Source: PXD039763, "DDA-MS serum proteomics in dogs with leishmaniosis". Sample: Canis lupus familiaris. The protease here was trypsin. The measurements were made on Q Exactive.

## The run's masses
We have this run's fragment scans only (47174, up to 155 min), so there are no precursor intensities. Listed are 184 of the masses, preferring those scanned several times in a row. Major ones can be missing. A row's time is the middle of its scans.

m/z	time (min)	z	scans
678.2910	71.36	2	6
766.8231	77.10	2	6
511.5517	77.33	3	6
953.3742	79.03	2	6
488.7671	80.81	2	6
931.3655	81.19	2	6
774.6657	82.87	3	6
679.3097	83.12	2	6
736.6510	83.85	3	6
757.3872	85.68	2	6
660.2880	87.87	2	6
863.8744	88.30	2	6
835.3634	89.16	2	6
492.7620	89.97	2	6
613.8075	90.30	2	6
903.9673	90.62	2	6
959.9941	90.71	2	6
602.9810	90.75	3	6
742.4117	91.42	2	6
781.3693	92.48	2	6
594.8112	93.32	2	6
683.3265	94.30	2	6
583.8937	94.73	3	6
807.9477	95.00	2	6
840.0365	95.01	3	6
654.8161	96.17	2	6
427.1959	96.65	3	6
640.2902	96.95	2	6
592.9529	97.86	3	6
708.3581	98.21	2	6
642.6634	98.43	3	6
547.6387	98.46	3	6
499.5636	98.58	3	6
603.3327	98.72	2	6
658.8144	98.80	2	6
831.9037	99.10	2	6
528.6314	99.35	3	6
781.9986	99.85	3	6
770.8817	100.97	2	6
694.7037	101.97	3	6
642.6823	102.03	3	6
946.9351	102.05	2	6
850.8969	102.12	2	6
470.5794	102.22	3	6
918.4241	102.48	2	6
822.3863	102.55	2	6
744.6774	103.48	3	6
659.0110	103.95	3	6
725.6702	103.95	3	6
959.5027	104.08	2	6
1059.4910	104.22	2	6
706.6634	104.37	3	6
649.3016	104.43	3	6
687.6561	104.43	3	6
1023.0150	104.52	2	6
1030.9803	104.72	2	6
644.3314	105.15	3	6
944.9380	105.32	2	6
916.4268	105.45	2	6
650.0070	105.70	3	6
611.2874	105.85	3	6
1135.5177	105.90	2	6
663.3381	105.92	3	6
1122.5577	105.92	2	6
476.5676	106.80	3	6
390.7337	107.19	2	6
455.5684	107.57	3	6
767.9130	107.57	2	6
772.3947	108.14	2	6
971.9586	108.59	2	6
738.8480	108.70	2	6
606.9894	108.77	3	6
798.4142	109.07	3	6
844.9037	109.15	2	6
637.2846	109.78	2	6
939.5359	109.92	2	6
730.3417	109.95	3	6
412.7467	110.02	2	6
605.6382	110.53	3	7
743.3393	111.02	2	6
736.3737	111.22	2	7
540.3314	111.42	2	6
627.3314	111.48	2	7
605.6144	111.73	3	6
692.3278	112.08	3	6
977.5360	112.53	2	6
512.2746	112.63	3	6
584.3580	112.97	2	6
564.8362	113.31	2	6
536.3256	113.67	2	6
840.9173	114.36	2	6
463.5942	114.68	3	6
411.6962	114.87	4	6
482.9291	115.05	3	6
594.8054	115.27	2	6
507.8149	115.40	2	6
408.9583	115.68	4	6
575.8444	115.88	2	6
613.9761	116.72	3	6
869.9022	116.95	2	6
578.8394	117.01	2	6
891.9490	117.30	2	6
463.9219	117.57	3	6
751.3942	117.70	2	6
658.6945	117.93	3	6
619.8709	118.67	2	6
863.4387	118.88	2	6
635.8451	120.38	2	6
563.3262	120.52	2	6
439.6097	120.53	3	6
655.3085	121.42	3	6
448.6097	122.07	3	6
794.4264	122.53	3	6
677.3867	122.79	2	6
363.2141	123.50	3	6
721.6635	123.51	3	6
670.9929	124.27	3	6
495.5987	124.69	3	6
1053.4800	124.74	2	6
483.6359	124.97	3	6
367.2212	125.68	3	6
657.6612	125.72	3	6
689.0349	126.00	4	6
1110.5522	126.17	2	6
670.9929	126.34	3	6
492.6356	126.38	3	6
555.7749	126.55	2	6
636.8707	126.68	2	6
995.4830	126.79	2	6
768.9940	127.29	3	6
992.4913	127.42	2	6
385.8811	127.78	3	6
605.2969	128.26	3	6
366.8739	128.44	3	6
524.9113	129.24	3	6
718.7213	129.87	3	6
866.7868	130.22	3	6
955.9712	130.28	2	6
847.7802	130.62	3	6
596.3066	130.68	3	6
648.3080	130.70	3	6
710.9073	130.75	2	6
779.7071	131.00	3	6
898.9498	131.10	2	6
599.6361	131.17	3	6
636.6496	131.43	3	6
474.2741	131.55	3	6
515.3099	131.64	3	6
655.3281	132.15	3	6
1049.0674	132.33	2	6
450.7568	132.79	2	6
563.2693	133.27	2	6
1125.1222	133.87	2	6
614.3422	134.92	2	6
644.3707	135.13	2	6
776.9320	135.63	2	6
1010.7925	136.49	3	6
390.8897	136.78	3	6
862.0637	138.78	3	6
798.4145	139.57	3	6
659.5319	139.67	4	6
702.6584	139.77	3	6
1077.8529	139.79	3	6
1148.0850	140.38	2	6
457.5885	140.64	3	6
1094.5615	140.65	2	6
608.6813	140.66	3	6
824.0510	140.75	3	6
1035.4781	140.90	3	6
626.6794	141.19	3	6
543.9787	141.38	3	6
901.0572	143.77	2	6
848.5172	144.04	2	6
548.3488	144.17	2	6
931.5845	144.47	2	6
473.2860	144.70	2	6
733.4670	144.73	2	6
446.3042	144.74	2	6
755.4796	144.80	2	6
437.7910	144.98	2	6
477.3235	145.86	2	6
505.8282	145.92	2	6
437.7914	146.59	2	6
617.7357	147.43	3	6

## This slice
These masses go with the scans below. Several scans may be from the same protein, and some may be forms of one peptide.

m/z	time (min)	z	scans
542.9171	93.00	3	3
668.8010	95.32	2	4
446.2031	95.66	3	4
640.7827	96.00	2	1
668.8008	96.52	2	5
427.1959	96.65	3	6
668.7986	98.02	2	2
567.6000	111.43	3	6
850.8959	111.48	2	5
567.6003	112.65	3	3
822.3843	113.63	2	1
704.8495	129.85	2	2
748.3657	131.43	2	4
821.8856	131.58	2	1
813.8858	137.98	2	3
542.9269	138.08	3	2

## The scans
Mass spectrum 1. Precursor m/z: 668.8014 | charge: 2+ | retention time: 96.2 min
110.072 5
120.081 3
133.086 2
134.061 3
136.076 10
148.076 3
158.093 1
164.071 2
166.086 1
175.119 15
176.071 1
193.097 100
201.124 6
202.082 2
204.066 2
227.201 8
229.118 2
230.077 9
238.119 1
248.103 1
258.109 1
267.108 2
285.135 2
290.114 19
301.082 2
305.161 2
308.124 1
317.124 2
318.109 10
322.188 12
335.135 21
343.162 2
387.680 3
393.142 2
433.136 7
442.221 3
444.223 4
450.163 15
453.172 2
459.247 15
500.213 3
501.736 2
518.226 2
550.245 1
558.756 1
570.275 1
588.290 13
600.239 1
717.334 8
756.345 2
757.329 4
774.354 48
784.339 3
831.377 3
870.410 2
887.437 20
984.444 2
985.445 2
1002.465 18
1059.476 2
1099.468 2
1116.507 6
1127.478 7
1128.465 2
Likeliest peptide: [Carbamidomethyl]-YNDLGEEHFR
Reliability: low, 50%
Protein: Albumin (ALB, P49822), if the peptide is right
Peak annotations:
  193.097 a1
  774.354 y6
  335.135 b2
  887.437 y7
  1002.465 y8
  175.119 y1
  459.247 y3
  450.163 b3
  588.290 y4
  322.188 y2
  318.109 b2-NH3
  136.076 Y immonium
  230.077 internal ND
  717.334 y5
  433.136 b3-NH3
  1116.507 y9
  201.124 internal DL-CO
  110.072 H immonium
  757.329 y6-NH3
  444.223 y7++
  120.081 F immonium
  387.680 y6++
  442.221 y3-NH3
  453.172 internal GEEH
  756.345 y6-H2O
  985.445 y8-NH3
  501.736 y8++
  202.082 internal ND-CO
  343.162 internal NDL
  870.410 y7-NH3
  267.108 internal EH
  285.135 internal HF
  305.161 y2-NH3
  317.124 b2-H2O
  229.118 internal DL
  570.275 y4-H2O
  158.093 y1-NH3
  550.245 y9-NH3++
  558.756 y9++

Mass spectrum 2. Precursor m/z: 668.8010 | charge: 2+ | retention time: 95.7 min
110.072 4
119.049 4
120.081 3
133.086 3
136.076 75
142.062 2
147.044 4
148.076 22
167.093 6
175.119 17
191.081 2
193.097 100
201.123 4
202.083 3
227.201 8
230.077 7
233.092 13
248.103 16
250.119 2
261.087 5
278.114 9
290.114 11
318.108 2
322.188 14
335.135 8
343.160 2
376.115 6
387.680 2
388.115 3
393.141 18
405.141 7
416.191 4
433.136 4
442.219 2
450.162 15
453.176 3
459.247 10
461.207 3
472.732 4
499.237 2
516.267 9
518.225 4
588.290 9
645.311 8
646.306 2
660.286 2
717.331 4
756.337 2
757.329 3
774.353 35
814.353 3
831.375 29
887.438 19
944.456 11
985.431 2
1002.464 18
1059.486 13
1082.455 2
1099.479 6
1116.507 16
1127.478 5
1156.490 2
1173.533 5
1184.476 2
Likeliest peptide: [Carbamidomethyl]-YNDLGEEHFR
Reliability: very low, 30%
Other possibilities: YNDLGEEH[Carbamidomethyl]FR - very low, 20%; YNDLGEE[Carbamidomethyl]HFR - very low, 10%; YNDLGE[Carbamidomethyl]EHFR - very low, 10%
Protein: Albumin (ALB, P49822), if the peptide is right
Peak annotations for the leading candidate:
  193.097 a1
  136.076 Y immonium
  774.353 y6
  887.438 y7
  1002.464 y8
  175.119 y1
  1116.507 y9
  450.162 b3
  322.188 y2
  459.247 y3
  588.290 y4
  335.135 b2
  230.077 internal ND
  1099.479 y9-NH3
  433.136 b3-NH3
  110.072 H immonium
  717.331 y5
  120.081 F immonium
  757.329 y6-NH3
  202.083 internal ND-CO
  453.176 internal GEEH
  756.337 y6-H2O
  343.160 internal NDL
  985.431 y8-NH3
  442.219 y3-NH3
  660.286 p-NH3++
  387.680 y6++
  318.108 b2-NH3

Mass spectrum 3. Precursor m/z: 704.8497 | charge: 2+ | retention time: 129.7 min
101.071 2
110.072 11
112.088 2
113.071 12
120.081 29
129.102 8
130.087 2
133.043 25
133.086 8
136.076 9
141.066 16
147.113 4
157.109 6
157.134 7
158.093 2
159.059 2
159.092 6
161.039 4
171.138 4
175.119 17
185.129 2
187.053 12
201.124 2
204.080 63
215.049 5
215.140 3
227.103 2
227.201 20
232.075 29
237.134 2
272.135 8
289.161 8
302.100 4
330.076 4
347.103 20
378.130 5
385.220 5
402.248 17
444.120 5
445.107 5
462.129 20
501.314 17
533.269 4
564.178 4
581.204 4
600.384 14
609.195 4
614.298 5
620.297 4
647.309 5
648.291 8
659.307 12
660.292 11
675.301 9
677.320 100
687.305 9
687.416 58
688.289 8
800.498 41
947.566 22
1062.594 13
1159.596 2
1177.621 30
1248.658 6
Likeliest peptide: C[Carbamidomethyl]ADDFLSVVLNR
Reliability: high, 99%
Protein: a variant or close relative of Albumin (ALB, P49822)
Peak annotations:
  204.080 a2
  687.416 y6
  800.498 y7
  1177.621 y10
  120.081 F immonium
  232.075 b2
  133.043 a1
  947.566 y8
  462.129 b4
  347.103 b3
  175.119 y1
  501.314 y4
  402.248 y3
  600.384 y5
  1062.594 y9
  272.135 y2-NH3
  289.161 y2
  1248.658 y11
  157.109 y1-H2O
  444.120 b4-H2O
  378.130 internal DDF
  385.220 y3-NH3
  581.204 a5
  302.100 internal ADD
  609.195 b5
  201.124 internal LS
  112.088 R-NH3 immonium
  158.093 y1-NH3

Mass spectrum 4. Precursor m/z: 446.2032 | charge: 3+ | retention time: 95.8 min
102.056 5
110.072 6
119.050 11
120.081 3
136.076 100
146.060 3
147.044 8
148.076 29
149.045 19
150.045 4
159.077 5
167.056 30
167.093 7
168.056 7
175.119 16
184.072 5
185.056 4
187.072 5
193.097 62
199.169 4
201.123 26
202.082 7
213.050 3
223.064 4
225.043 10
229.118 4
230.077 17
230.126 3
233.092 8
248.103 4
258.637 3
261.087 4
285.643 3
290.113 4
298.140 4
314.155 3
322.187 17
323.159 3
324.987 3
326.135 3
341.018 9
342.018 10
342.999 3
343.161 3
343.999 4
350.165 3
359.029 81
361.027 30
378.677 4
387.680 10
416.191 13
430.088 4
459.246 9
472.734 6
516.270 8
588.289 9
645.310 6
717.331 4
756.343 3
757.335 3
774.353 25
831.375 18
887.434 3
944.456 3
Likeliest peptide: YNDLGEEH[Carbamidomethyl]FR
Reliability: low, 50%
Other possibilities: YNDLGEE[Carbamidomethyl]HFR - very low, 20%
Protein: Albumin (ALB, P49822), if the peptide is right
Peak annotations for the leading candidate:
  136.076 Y immonium
  774.353 y5
  831.375 y6
  322.187 y2
  175.119 y1
  416.191 y6++
  387.680 y5++
  516.270 y3
  645.310 y4
  110.072 H immonium
  472.734 y7++
  102.056 E immonium
  261.087 b2-NH3
  378.677 y5-H2O++
  258.637 y3++
  343.161 internal NDL
  120.081 F immonium
  756.343 y5-H2O
  314.155 y4-H2O++
  323.159 y4++
  944.456 y7

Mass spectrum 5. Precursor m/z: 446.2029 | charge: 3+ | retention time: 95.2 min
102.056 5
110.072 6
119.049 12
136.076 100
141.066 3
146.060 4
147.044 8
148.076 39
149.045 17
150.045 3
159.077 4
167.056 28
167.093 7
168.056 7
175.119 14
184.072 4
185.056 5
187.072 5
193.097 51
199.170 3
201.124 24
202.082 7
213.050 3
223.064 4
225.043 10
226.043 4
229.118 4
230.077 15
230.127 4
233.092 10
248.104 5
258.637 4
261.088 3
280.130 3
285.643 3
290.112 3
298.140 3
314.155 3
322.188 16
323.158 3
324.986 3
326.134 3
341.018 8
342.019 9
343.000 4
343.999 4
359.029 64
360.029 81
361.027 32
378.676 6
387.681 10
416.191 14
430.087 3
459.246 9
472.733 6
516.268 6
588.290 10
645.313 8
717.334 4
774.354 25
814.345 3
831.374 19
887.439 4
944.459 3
Likeliest peptide: YNDLGEEH[Carbamidomethyl]FR
Reliability: low, 55%
Other possibilities: YNDLGEE[Carbamidomethyl]HFR - very low, 15%
Protein: Albumin (ALB, P49822), if the peptide is right
Peak annotations for the leading candidate:
  136.076 Y immonium
  774.354 y5
  831.374 y6
  322.188 y2
  175.119 y1
  416.191 y6++
  387.681 y5++
  645.313 y4
  516.268 y3
  110.072 H immonium
  378.676 y5-H2O++
  472.733 y7++
  102.056 E immonium
  258.637 y3++
  323.158 y4++
  314.155 y4-H2O++
  261.088 b2-NH3
  814.345 y6-NH3
  944.459 y7

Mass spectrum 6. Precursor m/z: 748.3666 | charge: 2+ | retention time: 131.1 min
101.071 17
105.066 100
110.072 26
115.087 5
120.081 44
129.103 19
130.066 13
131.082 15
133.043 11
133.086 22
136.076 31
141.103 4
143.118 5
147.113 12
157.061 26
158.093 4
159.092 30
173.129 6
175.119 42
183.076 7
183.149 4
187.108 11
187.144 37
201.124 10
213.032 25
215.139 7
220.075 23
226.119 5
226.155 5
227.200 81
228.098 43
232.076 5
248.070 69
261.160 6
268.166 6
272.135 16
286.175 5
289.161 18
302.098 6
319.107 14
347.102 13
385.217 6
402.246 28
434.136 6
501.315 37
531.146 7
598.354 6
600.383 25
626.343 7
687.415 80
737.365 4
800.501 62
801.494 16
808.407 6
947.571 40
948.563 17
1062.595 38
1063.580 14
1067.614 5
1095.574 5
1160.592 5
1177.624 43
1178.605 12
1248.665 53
Relative to scan 3, this peptide measures about 87.03 Da heavier. Recurring here: that scan's y4, y5, y6, y7, y8, y9, y10 and y11. Moved by the same mass: scan 3's b2 to 319.107 (b3 here), b3 to 434.136 (b4 here).
Likeliest peptide: SC[Carbamidomethyl]ADDFLSVVLNR
Reliability: high, 99%
Protein: a variant or close relative of Albumin (ALB, P49822)
Peak annotations:
  687.415 y6
  248.070 b2
  800.501 y7
  1248.665 y11
  120.081 F immonium
  1177.624 y10
  175.119 y1
  947.571 y8
  1062.595 y9
  501.315 y4
  402.246 y3
  600.383 y5
  220.075 a2
  289.161 y2
  272.135 y2-NH3
  319.107 b3
  347.102 internal C[Carbamidomethyl]AD
  133.043 C(cam) immonium
  187.108 internal SV
  201.124 internal LS
  531.146 b5-H2O
  261.160 internal FL
  385.217 y3-NH3
  268.166 internal SVV-H2O
  434.136 b4
  302.098 internal ADD
  173.129 internal LS-CO
  1160.592 y10-NH3
  232.076 internal C[Carbamidomethyl]A
  286.175 internal SVV
  158.093 y1-NH3

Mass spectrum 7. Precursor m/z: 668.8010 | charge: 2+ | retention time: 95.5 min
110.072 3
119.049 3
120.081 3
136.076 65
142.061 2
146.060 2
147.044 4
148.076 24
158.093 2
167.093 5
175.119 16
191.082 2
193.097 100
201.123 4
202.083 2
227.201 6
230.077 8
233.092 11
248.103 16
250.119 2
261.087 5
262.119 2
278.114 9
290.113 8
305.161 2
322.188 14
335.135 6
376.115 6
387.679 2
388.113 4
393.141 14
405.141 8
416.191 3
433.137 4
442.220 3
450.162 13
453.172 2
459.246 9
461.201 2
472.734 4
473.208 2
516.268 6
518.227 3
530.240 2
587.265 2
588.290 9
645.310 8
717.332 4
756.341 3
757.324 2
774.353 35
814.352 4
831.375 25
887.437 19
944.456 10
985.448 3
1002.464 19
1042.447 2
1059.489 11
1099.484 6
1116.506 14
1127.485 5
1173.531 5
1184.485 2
Likeliest peptide: no reliable match

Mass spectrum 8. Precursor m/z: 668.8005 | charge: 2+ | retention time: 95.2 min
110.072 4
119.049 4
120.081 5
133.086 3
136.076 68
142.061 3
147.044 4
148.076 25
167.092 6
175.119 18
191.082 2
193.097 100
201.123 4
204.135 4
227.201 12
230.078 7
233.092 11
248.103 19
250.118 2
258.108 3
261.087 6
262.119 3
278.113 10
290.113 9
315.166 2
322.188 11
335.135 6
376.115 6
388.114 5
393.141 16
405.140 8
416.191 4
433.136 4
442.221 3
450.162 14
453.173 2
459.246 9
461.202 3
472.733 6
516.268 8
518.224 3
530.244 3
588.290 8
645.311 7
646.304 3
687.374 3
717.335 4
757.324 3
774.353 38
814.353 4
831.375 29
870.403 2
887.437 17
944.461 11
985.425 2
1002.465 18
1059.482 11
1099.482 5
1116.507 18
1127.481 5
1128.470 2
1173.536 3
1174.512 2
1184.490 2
Likeliest peptide: [Carbamidomethyl]-YNDLGEEHFR
Reliability: very low, 25%
Other possibilities: YNDLGEE[Carbamidomethyl]HFR - very low, 15%; YNDLGE[Carbamidomethyl]EHFR - very low, 15%; YNDLGEEH[Carbamidomethyl]FR - very low, 10%
Protein: Albumin (ALB, P49822), if the peptide is right
Peak annotations for the leading candidate:
  193.097 a1
  136.076 Y immonium
  774.353 y6
  1116.507 y9
  175.119 y1
  1002.465 y8
  887.437 y7
  450.162 b3
  322.188 y2
  459.246 y3
  588.290 y4
  230.078 internal ND
  335.135 b2
  120.081 F immonium
  1099.482 y9-NH3
  110.072 H immonium
  717.335 y5
  433.136 b3-NH3
  757.324 y6-NH3
  442.221 y3-NH3
  453.173 internal GEEH
  870.403 y7-NH3

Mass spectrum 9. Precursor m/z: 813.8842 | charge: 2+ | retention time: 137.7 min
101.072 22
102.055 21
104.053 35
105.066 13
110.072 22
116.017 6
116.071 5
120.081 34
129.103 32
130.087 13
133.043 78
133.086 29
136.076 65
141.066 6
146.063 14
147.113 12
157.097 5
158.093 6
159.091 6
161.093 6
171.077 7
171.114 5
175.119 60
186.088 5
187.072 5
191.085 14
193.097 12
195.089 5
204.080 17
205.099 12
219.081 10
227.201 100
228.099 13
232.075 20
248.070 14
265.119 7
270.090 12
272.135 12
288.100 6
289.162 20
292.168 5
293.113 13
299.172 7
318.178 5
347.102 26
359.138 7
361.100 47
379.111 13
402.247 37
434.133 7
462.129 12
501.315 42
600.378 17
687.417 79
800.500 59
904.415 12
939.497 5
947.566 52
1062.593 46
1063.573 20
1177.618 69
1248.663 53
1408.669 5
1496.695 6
Compared with scan 6, the neutral mass is about 131.04 Da heavier. Recurring here: that scan's y4, y5, y6, y7, y8, y9, y10 and y11. Moved by the same mass: that scan's b2 to 379.111 (b3 here).
Likeliest peptide: MSC[Carbamidomethyl]ADDFLSVVLNR
Reliability: high, 99%
Protein: a variant or close relative of Albumin (ALB, P49822)
Peak annotations:
  687.417 y6
  133.043 C(cam) immonium
  1177.618 y10
  175.119 y1
  800.500 y7
  1248.663 y11
  947.566 y8
  361.100 b3-H2O
  1062.593 y9
  501.315 y4
  402.247 y3
  104.053 M immonium
  120.081 F immonium
  347.102 internal C[Carbamidomethyl]AD
  289.162 y2
  232.075 internal C[Carbamidomethyl]A
  204.080 internal C[Carbamidomethyl]A-CO
  600.378 y5
  248.070 internal SC[Carbamidomethyl]
  191.085 a2
  379.111 b3
  272.135 y2-NH3
  462.129 internal C[Carbamidomethyl]ADD
  219.081 b2
  434.133 internal SC[Carbamidomethyl]AD
  158.093 y1-NH3
  187.072 internal AD

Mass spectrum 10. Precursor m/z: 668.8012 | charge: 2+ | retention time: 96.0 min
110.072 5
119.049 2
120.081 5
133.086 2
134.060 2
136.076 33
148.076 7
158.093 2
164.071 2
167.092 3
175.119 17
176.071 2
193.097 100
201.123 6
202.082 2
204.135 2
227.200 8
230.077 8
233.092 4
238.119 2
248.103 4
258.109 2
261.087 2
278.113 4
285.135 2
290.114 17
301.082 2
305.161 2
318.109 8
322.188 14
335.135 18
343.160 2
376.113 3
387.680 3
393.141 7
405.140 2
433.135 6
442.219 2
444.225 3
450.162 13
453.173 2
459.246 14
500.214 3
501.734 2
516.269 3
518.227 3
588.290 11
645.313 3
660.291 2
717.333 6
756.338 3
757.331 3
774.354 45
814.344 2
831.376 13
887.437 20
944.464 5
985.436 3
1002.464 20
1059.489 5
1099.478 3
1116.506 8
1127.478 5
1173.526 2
Likeliest peptide: [Carbamidomethyl]-YNDLGEEHFR
Reliability: medium, 70%
Protein: Albumin (ALB, P49822), if the peptide is right
Peak annotations:
  193.097 a1
  774.354 y6
  136.076 Y immonium
  887.437 y7
  1002.464 y8
  335.135 b2
  175.119 y1
  322.188 y2
  459.246 y3
  450.162 b3
  588.290 y4
  230.077 internal ND
  318.109 b2-NH3
  1116.506 y9
  433.135 b3-NH3
  717.333 y5
  110.072 H immonium
  120.081 F immonium
  444.225 y7++
  757.331 y6-NH3
  756.338 y6-H2O
  387.680 y6++
  1099.478 y9-NH3
  985.436 y8-NH3
  343.160 internal NDL
  442.219 y3-NH3
  202.082 internal ND-CO
  453.173 internal GEEH
  285.135 internal HF
  158.093 y1-NH3
  660.291 p-NH3++
  305.161 y2-NH3
  501.734 y8++

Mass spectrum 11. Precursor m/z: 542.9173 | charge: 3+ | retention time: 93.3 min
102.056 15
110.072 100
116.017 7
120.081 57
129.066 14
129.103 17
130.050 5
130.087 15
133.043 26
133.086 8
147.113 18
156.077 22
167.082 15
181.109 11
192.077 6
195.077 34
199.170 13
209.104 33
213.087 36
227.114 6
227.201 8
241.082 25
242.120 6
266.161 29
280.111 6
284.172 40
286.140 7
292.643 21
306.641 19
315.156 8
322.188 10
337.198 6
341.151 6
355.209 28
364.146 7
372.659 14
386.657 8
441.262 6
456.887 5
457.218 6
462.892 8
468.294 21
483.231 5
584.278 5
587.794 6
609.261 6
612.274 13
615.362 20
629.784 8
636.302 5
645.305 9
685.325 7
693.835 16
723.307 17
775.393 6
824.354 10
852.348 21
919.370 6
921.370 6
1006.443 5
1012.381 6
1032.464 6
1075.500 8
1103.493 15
Likeliest peptide: [Gln->pyro-Glu]-QEPDRNEC[Carbamidomethyl]FLAHK
Reliability: high, 99%
Protein: Albumin (ALB, P49822)
Peak annotations:
  110.072 H immonium
  120.081 F immonium
  284.172 y2
  213.087 a2
  209.104 internal AH
  266.161 y2-H2O
  355.209 y3
  133.043 C(cam) immonium
  241.082 b2
  468.294 y4
  852.348 b7
  615.362 y5
  147.113 y1
  129.103 y1-H2O
  723.307 b6
  693.835 y11++
  130.087 y1-NH3
  102.056 E immonium
  612.274 internal PDRNE
  181.109 internal AH-CO
  824.354 a7
  322.188 internal LAH
  645.305 y10++
  462.892 y11+++
  685.325 y11-NH3++
  1012.381 b8
  775.393 y6
  337.198 y3-H2O
  609.261 b5
  587.794 y9++
  636.302 y10-H2O++
  483.231 internal PDRN

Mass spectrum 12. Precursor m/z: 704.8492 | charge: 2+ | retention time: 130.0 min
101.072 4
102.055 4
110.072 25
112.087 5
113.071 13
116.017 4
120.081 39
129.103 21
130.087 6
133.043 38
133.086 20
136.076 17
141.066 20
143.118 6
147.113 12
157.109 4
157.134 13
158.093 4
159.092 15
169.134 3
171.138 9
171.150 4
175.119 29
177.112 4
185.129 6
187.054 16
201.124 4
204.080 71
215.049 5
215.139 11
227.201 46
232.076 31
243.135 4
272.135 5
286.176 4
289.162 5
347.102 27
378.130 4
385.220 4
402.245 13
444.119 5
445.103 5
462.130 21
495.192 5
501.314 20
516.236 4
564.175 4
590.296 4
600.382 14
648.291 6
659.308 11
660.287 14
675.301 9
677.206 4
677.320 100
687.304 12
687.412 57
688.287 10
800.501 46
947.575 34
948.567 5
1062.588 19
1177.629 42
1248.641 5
Same precursor as scan 3 and at about the same time. The peaks in common include scan 3's y4, y5, y6, y7, y8, y9, y10 and y11.
Likeliest peptide: C[Carbamidomethyl]ADDFLSVVLNR
Reliability: high, 99%
Protein: a variant or close relative of Albumin (ALB, P49822)
Peak annotations:
  204.080 a2
  687.412 y6
  800.501 y7
  1177.629 y10
  120.081 F immonium
  133.043 a1
  947.575 y8
  232.076 b2
  175.119 y1
  347.102 b3
  462.130 b4
  501.314 y4
  1062.588 y9
  600.382 y5
  402.245 y3
  272.135 y2-NH3
  289.162 y2
  112.087 R-NH3 immonium
  1248.641 y11
  444.119 b4-H2O
  286.176 internal SVV
  158.093 y1-NH3
  378.130 internal DDF
  201.124 internal LS
  385.220 y3-NH3
  157.109 y1-H2O

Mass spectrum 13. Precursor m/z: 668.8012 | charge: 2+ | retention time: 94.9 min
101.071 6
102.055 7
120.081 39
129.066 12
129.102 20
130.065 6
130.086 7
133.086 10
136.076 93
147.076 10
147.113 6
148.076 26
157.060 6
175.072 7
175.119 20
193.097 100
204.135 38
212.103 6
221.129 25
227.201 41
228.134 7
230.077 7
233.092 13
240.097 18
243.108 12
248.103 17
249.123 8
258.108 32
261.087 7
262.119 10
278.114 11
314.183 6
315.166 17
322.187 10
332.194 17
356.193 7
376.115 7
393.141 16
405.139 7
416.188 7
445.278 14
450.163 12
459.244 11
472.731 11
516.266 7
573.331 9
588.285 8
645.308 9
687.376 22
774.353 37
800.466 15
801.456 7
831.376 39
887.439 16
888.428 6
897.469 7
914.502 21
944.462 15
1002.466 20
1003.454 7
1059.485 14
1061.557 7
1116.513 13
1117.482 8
Likeliest peptide: YNDLGEEH[Carbamidomethyl]FR
Reliability: low, 50%
Other possibilities: YNDLGEE[Carbamidomethyl]HFR - very low, 15%; YNDLGE[Carbamidomethyl]EHFR - very low, 10%
Protein: Albumin (ALB, P49822), if the peptide is right
Peak annotations for the leading candidate:
  136.076 Y immonium
  120.081 F immonium
  831.376 y6
  774.353 y5
  175.119 y1
  393.141 b3
  944.462 y7
  1059.485 y8
  278.114 b2
  472.731 y7++
  322.187 y2
  645.308 y4
  261.087 b2-NH3
  376.115 b3-NH3
  102.055 E immonium
  416.188 y6++
  516.266 y3

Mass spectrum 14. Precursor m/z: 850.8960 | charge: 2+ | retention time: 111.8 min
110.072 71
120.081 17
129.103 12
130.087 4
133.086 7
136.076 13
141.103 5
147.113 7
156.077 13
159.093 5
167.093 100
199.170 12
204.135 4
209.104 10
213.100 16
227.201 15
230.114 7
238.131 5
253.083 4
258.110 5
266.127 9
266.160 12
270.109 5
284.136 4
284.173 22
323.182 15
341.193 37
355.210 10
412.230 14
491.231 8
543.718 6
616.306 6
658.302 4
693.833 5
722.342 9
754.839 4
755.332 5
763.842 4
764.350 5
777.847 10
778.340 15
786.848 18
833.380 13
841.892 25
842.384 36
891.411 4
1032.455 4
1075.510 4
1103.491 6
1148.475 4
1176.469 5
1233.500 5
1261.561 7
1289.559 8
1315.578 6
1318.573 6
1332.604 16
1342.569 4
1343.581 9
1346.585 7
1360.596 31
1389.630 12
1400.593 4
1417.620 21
Likeliest peptide: none found

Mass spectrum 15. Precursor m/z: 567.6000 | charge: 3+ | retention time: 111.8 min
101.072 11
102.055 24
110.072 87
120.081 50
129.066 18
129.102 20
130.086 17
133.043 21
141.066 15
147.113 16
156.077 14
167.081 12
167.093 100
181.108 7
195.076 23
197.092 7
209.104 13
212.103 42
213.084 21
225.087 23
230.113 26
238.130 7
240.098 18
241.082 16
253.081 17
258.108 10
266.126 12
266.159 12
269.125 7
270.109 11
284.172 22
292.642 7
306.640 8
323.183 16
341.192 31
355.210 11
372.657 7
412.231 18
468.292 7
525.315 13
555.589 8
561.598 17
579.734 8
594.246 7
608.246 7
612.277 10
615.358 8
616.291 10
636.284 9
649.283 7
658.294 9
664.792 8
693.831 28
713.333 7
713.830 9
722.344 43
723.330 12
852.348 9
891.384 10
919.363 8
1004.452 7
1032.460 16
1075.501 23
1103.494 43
Likeliest peptide: QEPDRNEC[Carbamidomethyl]FLAH[Carbamidomethyl]K
Reliability: medium, 65%
Other possibilities: QEPDRNE[Carbamidomethyl]C[Carbamidomethyl]FLAHK - very low, 5%
Protein: Albumin (ALB, P49822), if the peptide is right
Peak annotations for the leading candidate:
  110.072 H immonium
  120.081 F immonium
  722.344 y11++
  341.192 y2
  230.113 a2
  102.055 E immonium
  1075.501 y8
  133.043 C(cam) immonium
  129.102 y1-H2O
  240.098 b2-H2O
  412.231 y3
  130.086 y1-NH3
  561.598 p-H2O+++
  147.113 y1
  323.183 y2-H2O
  241.082 b2-NH3
  525.315 y4
  101.072 a1
  258.108 b2
  612.277 internal PDRNE
  713.830 y11-NH3++
  852.348 b7-NH3
  636.284 b10-H2O++
  579.734 b9-H2O++
  713.333 y11-H2O++

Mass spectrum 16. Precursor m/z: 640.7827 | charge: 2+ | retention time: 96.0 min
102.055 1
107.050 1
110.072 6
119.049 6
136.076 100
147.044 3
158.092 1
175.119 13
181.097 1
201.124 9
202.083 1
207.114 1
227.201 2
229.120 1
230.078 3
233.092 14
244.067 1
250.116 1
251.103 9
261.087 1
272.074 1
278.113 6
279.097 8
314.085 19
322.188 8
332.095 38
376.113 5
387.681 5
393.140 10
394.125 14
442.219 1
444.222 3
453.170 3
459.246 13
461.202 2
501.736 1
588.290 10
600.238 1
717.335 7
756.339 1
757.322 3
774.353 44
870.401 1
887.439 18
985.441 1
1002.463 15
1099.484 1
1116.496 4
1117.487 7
Likeliest peptide: YN[Deamidated]DLGEEHFR
Reliability: high, 99%
Protein: Albumin (ALB, P49822)
Peak annotations:
  136.076 Y immonium
  774.353 y6
  887.439 y7
  1002.463 y8
  394.125 b3
  459.246 y3
  175.119 y1
  588.290 y4
  251.103 a2
  201.124 internal DL-CO
  279.097 b2
  322.188 y2
  717.335 y5
  1117.487 y9
  110.072 H immonium
  376.113 b3-H2O
  387.681 y6++
  757.322 y6-NH3
  453.170 internal GEEH
  444.222 y7++
  261.087 b2-H2O
  1099.484 y9-H2O
  985.441 y8-NH3
  756.339 y6-H2O
  229.120 internal DL
  158.092 y1-NH3
  442.219 y3-NH3
  102.055 E immonium
  501.736 y8++

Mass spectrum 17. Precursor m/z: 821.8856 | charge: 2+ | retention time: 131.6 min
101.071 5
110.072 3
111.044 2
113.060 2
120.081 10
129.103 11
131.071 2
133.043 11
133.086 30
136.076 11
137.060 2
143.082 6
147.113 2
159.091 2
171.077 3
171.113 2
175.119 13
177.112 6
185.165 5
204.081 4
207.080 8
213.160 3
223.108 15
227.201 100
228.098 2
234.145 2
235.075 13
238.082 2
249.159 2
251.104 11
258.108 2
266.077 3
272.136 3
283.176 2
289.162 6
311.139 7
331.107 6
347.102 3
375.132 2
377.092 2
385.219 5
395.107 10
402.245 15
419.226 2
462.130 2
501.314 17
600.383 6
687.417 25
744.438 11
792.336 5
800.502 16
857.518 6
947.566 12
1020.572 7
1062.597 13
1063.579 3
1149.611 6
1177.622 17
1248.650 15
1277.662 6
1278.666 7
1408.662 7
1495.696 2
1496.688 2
Compared with scan 9, the neutral mass is about 16.00 Da heavier. Recurring here: that scan's y4, y5, y6, y7, y8, y9, y10 and y11. Shifted by that mass: that scan's b3 to 395.107.
Likeliest peptide: M[Oxidation]SC[Carbamidomethyl]ADDFLSVVLNR
Reliability: high, 99%
Protein: a variant or close relative of Albumin (ALB, P49822)
Peak annotations:
  687.417 y6
  1177.622 y10
  501.314 y4
  800.502 y7
  1248.650 y11
  402.245 y3
  175.119 y1
  235.075 b2
  1062.597 y9
  947.566 y8
  133.043 C(cam) immonium
  120.081 F immonium
  395.107 b3
  207.080 a2
  289.162 y2
  331.107 b3-CH4SO
  600.383 y5
  385.219 y3-NH3
  171.077 b2-CH4SO
  272.136 y2-NH3
  347.102 internal C[Carbamidomethyl]AD
  377.092 b3-H2O
  462.130 internal C[Carbamidomethyl]ADD

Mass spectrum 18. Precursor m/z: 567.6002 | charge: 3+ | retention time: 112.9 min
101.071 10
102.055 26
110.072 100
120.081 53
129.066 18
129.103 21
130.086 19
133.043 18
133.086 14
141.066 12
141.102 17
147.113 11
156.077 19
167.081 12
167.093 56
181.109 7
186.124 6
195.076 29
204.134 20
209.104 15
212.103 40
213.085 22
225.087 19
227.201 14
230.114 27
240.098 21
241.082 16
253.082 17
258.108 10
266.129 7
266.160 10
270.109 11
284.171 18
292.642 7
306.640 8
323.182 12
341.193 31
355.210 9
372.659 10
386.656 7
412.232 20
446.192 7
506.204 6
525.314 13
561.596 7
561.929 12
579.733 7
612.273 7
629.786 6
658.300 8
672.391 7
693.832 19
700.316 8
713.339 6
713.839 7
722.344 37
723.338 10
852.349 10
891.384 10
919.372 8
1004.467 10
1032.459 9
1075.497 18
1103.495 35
Likeliest peptide: no confident match

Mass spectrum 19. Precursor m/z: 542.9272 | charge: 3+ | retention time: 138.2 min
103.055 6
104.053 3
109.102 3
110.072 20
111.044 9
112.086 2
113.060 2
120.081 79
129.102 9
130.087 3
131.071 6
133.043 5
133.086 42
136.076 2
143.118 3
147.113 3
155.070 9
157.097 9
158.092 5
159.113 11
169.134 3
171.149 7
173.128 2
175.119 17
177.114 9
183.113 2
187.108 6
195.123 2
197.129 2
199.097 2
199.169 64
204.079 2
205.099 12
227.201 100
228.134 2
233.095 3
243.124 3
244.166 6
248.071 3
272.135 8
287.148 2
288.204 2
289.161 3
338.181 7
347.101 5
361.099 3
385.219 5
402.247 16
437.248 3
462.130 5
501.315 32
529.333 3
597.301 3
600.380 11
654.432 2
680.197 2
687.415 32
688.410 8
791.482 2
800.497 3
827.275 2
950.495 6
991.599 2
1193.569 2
Same neutral mass as scan 9, at another charge. Recurring here: that scan's y1, y2, y3, y4, y5, y6 and y7.
Likeliest peptide: MSC[Carbamidomethyl]ADDFLSVVLNR
Reliability: high, 99%
Protein: a variant or close relative of Albumin (ALB, P49822)
Peak annotations:
  120.081 F immonium
  501.315 y4
  687.415 y6
  175.119 y1
  402.247 y3
  600.380 y5
  272.135 y2-NH3
  133.043 C(cam) immonium
  158.092 y1-NH3
  462.130 internal C[Carbamidomethyl]ADD
  385.219 y3-NH3
  347.101 internal C[Carbamidomethyl]AD
  289.161 y2
  361.099 b3-H2O
  104.053 M immonium
  800.497 y7
  680.197 b6
  827.275 b7
  112.086 R-NH3 immonium

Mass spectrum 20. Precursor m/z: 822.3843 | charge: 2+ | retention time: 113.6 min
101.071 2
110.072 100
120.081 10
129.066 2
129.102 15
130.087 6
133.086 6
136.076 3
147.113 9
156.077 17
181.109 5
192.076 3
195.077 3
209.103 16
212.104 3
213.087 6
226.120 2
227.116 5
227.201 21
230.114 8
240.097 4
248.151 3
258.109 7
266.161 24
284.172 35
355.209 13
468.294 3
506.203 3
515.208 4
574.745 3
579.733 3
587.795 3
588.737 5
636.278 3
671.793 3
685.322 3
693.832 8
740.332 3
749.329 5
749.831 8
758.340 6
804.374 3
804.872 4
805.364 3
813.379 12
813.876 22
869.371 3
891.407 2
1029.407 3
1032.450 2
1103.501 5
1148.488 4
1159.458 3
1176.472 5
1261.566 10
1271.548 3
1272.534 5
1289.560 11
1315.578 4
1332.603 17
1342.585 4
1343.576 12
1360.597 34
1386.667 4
Relative to scan 11, this peptide measures about 17.02 Da heavier. Shared peaks include scan 11's y1, y2, y3, y4, y9++ and y11++. Moved by the same mass: scan 11's b2 to 258.109, b6 to 740.332, b7 to 869.371, b8 to 1029.407.
Likeliest peptide: QEPDRNEC[Carbamidomethyl]FLAHK
Reliability: high, 99%
Protein: Albumin (ALB, P49822)
Peak annotations:
  110.072 H immonium
  284.172 y2
  1360.597 b11
  266.161 y2-H2O
  813.876 p-NH3++
  1332.603 a11
  209.103 internal AH
  129.102 y1-H2O
  355.209 y3
  1343.576 b11-NH3
  813.379 p-H2O++
  1289.560 b10
  1261.566 a10
  120.081 F immonium
  147.113 y1
  693.832 y11++
  230.114 a2
  749.831 b12++ iso1
  258.109 b2
  130.087 y1-NH3
  213.087 internal PD
  1176.472 b9
  181.109 internal AH-CO
  749.329 b12++
  1272.534 b10-NH3
  588.737 b9++
  1342.585 b11-H2O
  515.208 b8++
  240.097 b2-H2O
  1386.667 y11
  579.733 b9-H2O++
  869.371 b7
  587.795 y9++
  740.332 b6
  671.793 b11-H2O++
  1159.458 b9-NH3
  1271.548 b10-H2O
  468.294 y4
  636.278 b10-H2O++
  506.203 b8-H2O++
  685.322 y11-NH3++
  1029.407 b8
  101.071 a1

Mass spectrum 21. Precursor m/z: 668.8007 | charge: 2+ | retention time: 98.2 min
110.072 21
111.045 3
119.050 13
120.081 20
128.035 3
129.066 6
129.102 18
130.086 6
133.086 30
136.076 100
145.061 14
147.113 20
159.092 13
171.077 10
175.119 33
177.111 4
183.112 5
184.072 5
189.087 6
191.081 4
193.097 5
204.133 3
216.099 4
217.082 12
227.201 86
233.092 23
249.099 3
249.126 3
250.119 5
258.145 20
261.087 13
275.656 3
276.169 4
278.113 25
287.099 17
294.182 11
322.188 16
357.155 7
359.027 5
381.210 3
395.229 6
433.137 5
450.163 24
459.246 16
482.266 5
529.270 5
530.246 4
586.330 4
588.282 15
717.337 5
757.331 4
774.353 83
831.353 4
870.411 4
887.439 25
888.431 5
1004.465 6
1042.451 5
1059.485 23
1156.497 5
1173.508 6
Compared with scan 16, the neutral mass is about 56.04 Da heavier. Recurring here: that scan's y1, y2, y3, y5, y6 and y7. Moved by the same mass: scan 16's b3 to 450.163.
Likeliest peptide: YND[Carbamidomethyl]LGEEHFR
Reliability: fairly high, 90%
Protein: Albumin (ALB, P49822)
Peak annotations:
  136.076 Y immonium
  774.353 y6
  175.119 y1
  278.113 b2
  887.439 y7
  450.163 b3
  1059.485 y8
  110.072 H immonium
  120.081 F immonium
  287.099 internal ND[Carbamidomethyl]
  459.246 y3
  322.188 y2
  261.087 b2-NH3
  717.337 y5
  250.119 a2
  1156.497 y9-NH3
  433.137 b3-NH3
  1042.451 y8-NH3
  530.246 y8++
  870.411 y7-NH3
  757.331 y6-NH3

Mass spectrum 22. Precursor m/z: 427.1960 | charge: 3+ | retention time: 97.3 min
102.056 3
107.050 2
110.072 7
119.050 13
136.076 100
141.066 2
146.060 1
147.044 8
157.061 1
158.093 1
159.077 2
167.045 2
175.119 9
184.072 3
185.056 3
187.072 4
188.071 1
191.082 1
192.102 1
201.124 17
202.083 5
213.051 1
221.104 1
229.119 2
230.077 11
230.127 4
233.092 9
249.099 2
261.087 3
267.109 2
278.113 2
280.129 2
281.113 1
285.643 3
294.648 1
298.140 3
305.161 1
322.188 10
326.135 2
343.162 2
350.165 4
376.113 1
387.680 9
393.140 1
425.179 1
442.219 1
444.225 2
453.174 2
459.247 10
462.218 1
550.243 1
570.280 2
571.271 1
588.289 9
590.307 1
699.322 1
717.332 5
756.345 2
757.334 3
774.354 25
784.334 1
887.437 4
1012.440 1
Compared with scan 21, this peptide measures about 57.02 Da lighter. The peaks in common include scan 21's b2, y1, y2, y3, y5, y6 and y7. Moved by the same mass: scan 21's b3 to 393.140.
Likeliest peptide: YNDLGEEHFR
Reliability: high, 99%
Protein: Albumin (ALB, P49822)
Peak annotations:
  136.076 Y immonium
  774.354 y6
  201.124 internal DL-CO
  230.077 internal ND
  459.247 y3
  322.188 y2
  175.119 y1
  588.289 y4
  387.680 y6++
  110.072 H immonium
  202.083 internal ND-CO
  717.332 y5
  230.127 y3++
  350.165 y5-H2O++
  887.437 y7
  187.072 internal GE
  285.643 y4-H2O++
  102.056 E immonium
  261.087 b2-NH3
  757.334 y6-NH3
  159.077 internal GE-CO
  444.225 y7++
  229.119 internal DL
  343.162 internal NDL
  570.280 y4-H2O
  453.174 internal GEEH
  278.113 b2
  267.109 internal EH
  756.345 y6-H2O
  249.099 internal EH-H2O
  158.093 y1-NH3
  305.161 y2-NH3
  294.648 y4++
  442.219 y3-NH3
  393.140 b3
  699.322 y5-H2O
  376.113 b3-NH3
  550.243 y9-NH3++

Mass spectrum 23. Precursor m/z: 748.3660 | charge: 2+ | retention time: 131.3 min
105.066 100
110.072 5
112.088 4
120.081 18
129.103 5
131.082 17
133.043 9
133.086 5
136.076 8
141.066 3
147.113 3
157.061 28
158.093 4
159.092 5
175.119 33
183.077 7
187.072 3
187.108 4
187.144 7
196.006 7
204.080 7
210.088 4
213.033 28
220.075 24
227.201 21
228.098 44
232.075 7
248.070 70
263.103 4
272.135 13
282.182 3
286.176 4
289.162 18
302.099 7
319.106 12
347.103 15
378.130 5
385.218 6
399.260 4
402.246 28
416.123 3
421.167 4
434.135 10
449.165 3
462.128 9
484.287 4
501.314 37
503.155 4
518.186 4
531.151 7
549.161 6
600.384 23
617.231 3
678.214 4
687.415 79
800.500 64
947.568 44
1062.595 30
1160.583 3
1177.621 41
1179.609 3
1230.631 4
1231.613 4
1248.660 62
Same precursor as scan 6 and at about the same time. Recurring here: scan 6's y4, y5, y6, y7, y8, y9, y10 and y11.
Likeliest peptide: SC[Carbamidomethyl]ADDFLSVVLNR
Reliability: high, 99%
Protein: a variant or close relative of Albumin (ALB, P49822)
Peak annotations:
  687.415 y6
  248.070 b2
  800.500 y7
  1248.660 y11
  947.568 y8
  1177.621 y10
  501.314 y4
  175.119 y1
  1062.595 y9
  402.246 y3
  220.075 a2
  600.384 y5
  120.081 F immonium
  289.162 y2
  347.103 internal C[Carbamidomethyl]AD
  272.135 y2-NH3
  319.106 b3
  434.135 b4
  462.128 internal C[Carbamidomethyl]ADD
  133.043 C(cam) immonium
  302.099 internal ADD
  531.151 b5-H2O
  232.075 internal C[Carbamidomethyl]A
  204.080 internal C[Carbamidomethyl]A-CO
  385.218 y3-NH3
  549.161 b5
  378.130 internal DDF
  286.176 internal SVV
  263.103 internal DF
  399.260 internal LSVV
  158.093 y1-NH3
  678.214 b6-H2O
  187.108 internal SV
  484.287 y4-NH3
  112.088 R-NH3 immonium
  449.165 internal ADDF
  187.072 internal AD
  416.123 b4-H2O

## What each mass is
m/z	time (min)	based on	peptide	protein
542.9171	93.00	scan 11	[Gln->pyro-Glu]-QEPDRNEC[Carbamidomethyl]FLAHK	ALB
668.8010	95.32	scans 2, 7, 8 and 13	YNDLGEEH[Carbamidomethyl]FR (uncertain)	ALB, if the peptide is right
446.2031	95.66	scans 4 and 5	YNDLGEEH[Carbamidomethyl]FR (uncertain)	ALB, if the peptide is right
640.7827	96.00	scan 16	YN[Deamidated]DLGEEHFR	ALB
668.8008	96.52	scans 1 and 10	[Carbamidomethyl]-YNDLGEEHFR (uncertain)	ALB, if the peptide is right
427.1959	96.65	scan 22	YNDLGEEHFR	ALB
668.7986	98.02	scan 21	YND[Carbamidomethyl]LGEEHFR	ALB
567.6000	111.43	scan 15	QEPDRNEC[Carbamidomethyl]FLAH[Carbamidomethyl]K (uncertain)	ALB, if the peptide is right
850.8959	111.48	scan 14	unassigned	-
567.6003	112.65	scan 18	unassigned	-
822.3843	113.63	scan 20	QEPDRNEC[Carbamidomethyl]FLAHK	ALB
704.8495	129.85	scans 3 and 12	C[Carbamidomethyl]ADDFLSVVLNR	a variant or close relative of ALB
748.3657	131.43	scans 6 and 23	SC[Carbamidomethyl]ADDFLSVVLNR	a variant or close relative of ALB
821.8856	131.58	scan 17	M[Oxidation]SC[Carbamidomethyl]ADDFLSVVLNR	a variant or close relative of ALB
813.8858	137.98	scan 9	MSC[Carbamidomethyl]ADDFLSVVLNR	a variant or close relative of ALB
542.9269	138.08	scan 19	MSC[Carbamidomethyl]ADDFLSVVLNR	a variant or close relative of ALB

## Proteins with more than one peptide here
- Scans 3, 6, 9, 11, 12, 16, 17, 19, 20, 21, 22 and 23: 5 peptides of Albumin (ALB, P49822) or of its close relatives. Scans 1, 2, 4, 5, 8, 10, 13 and 15 may belong here too.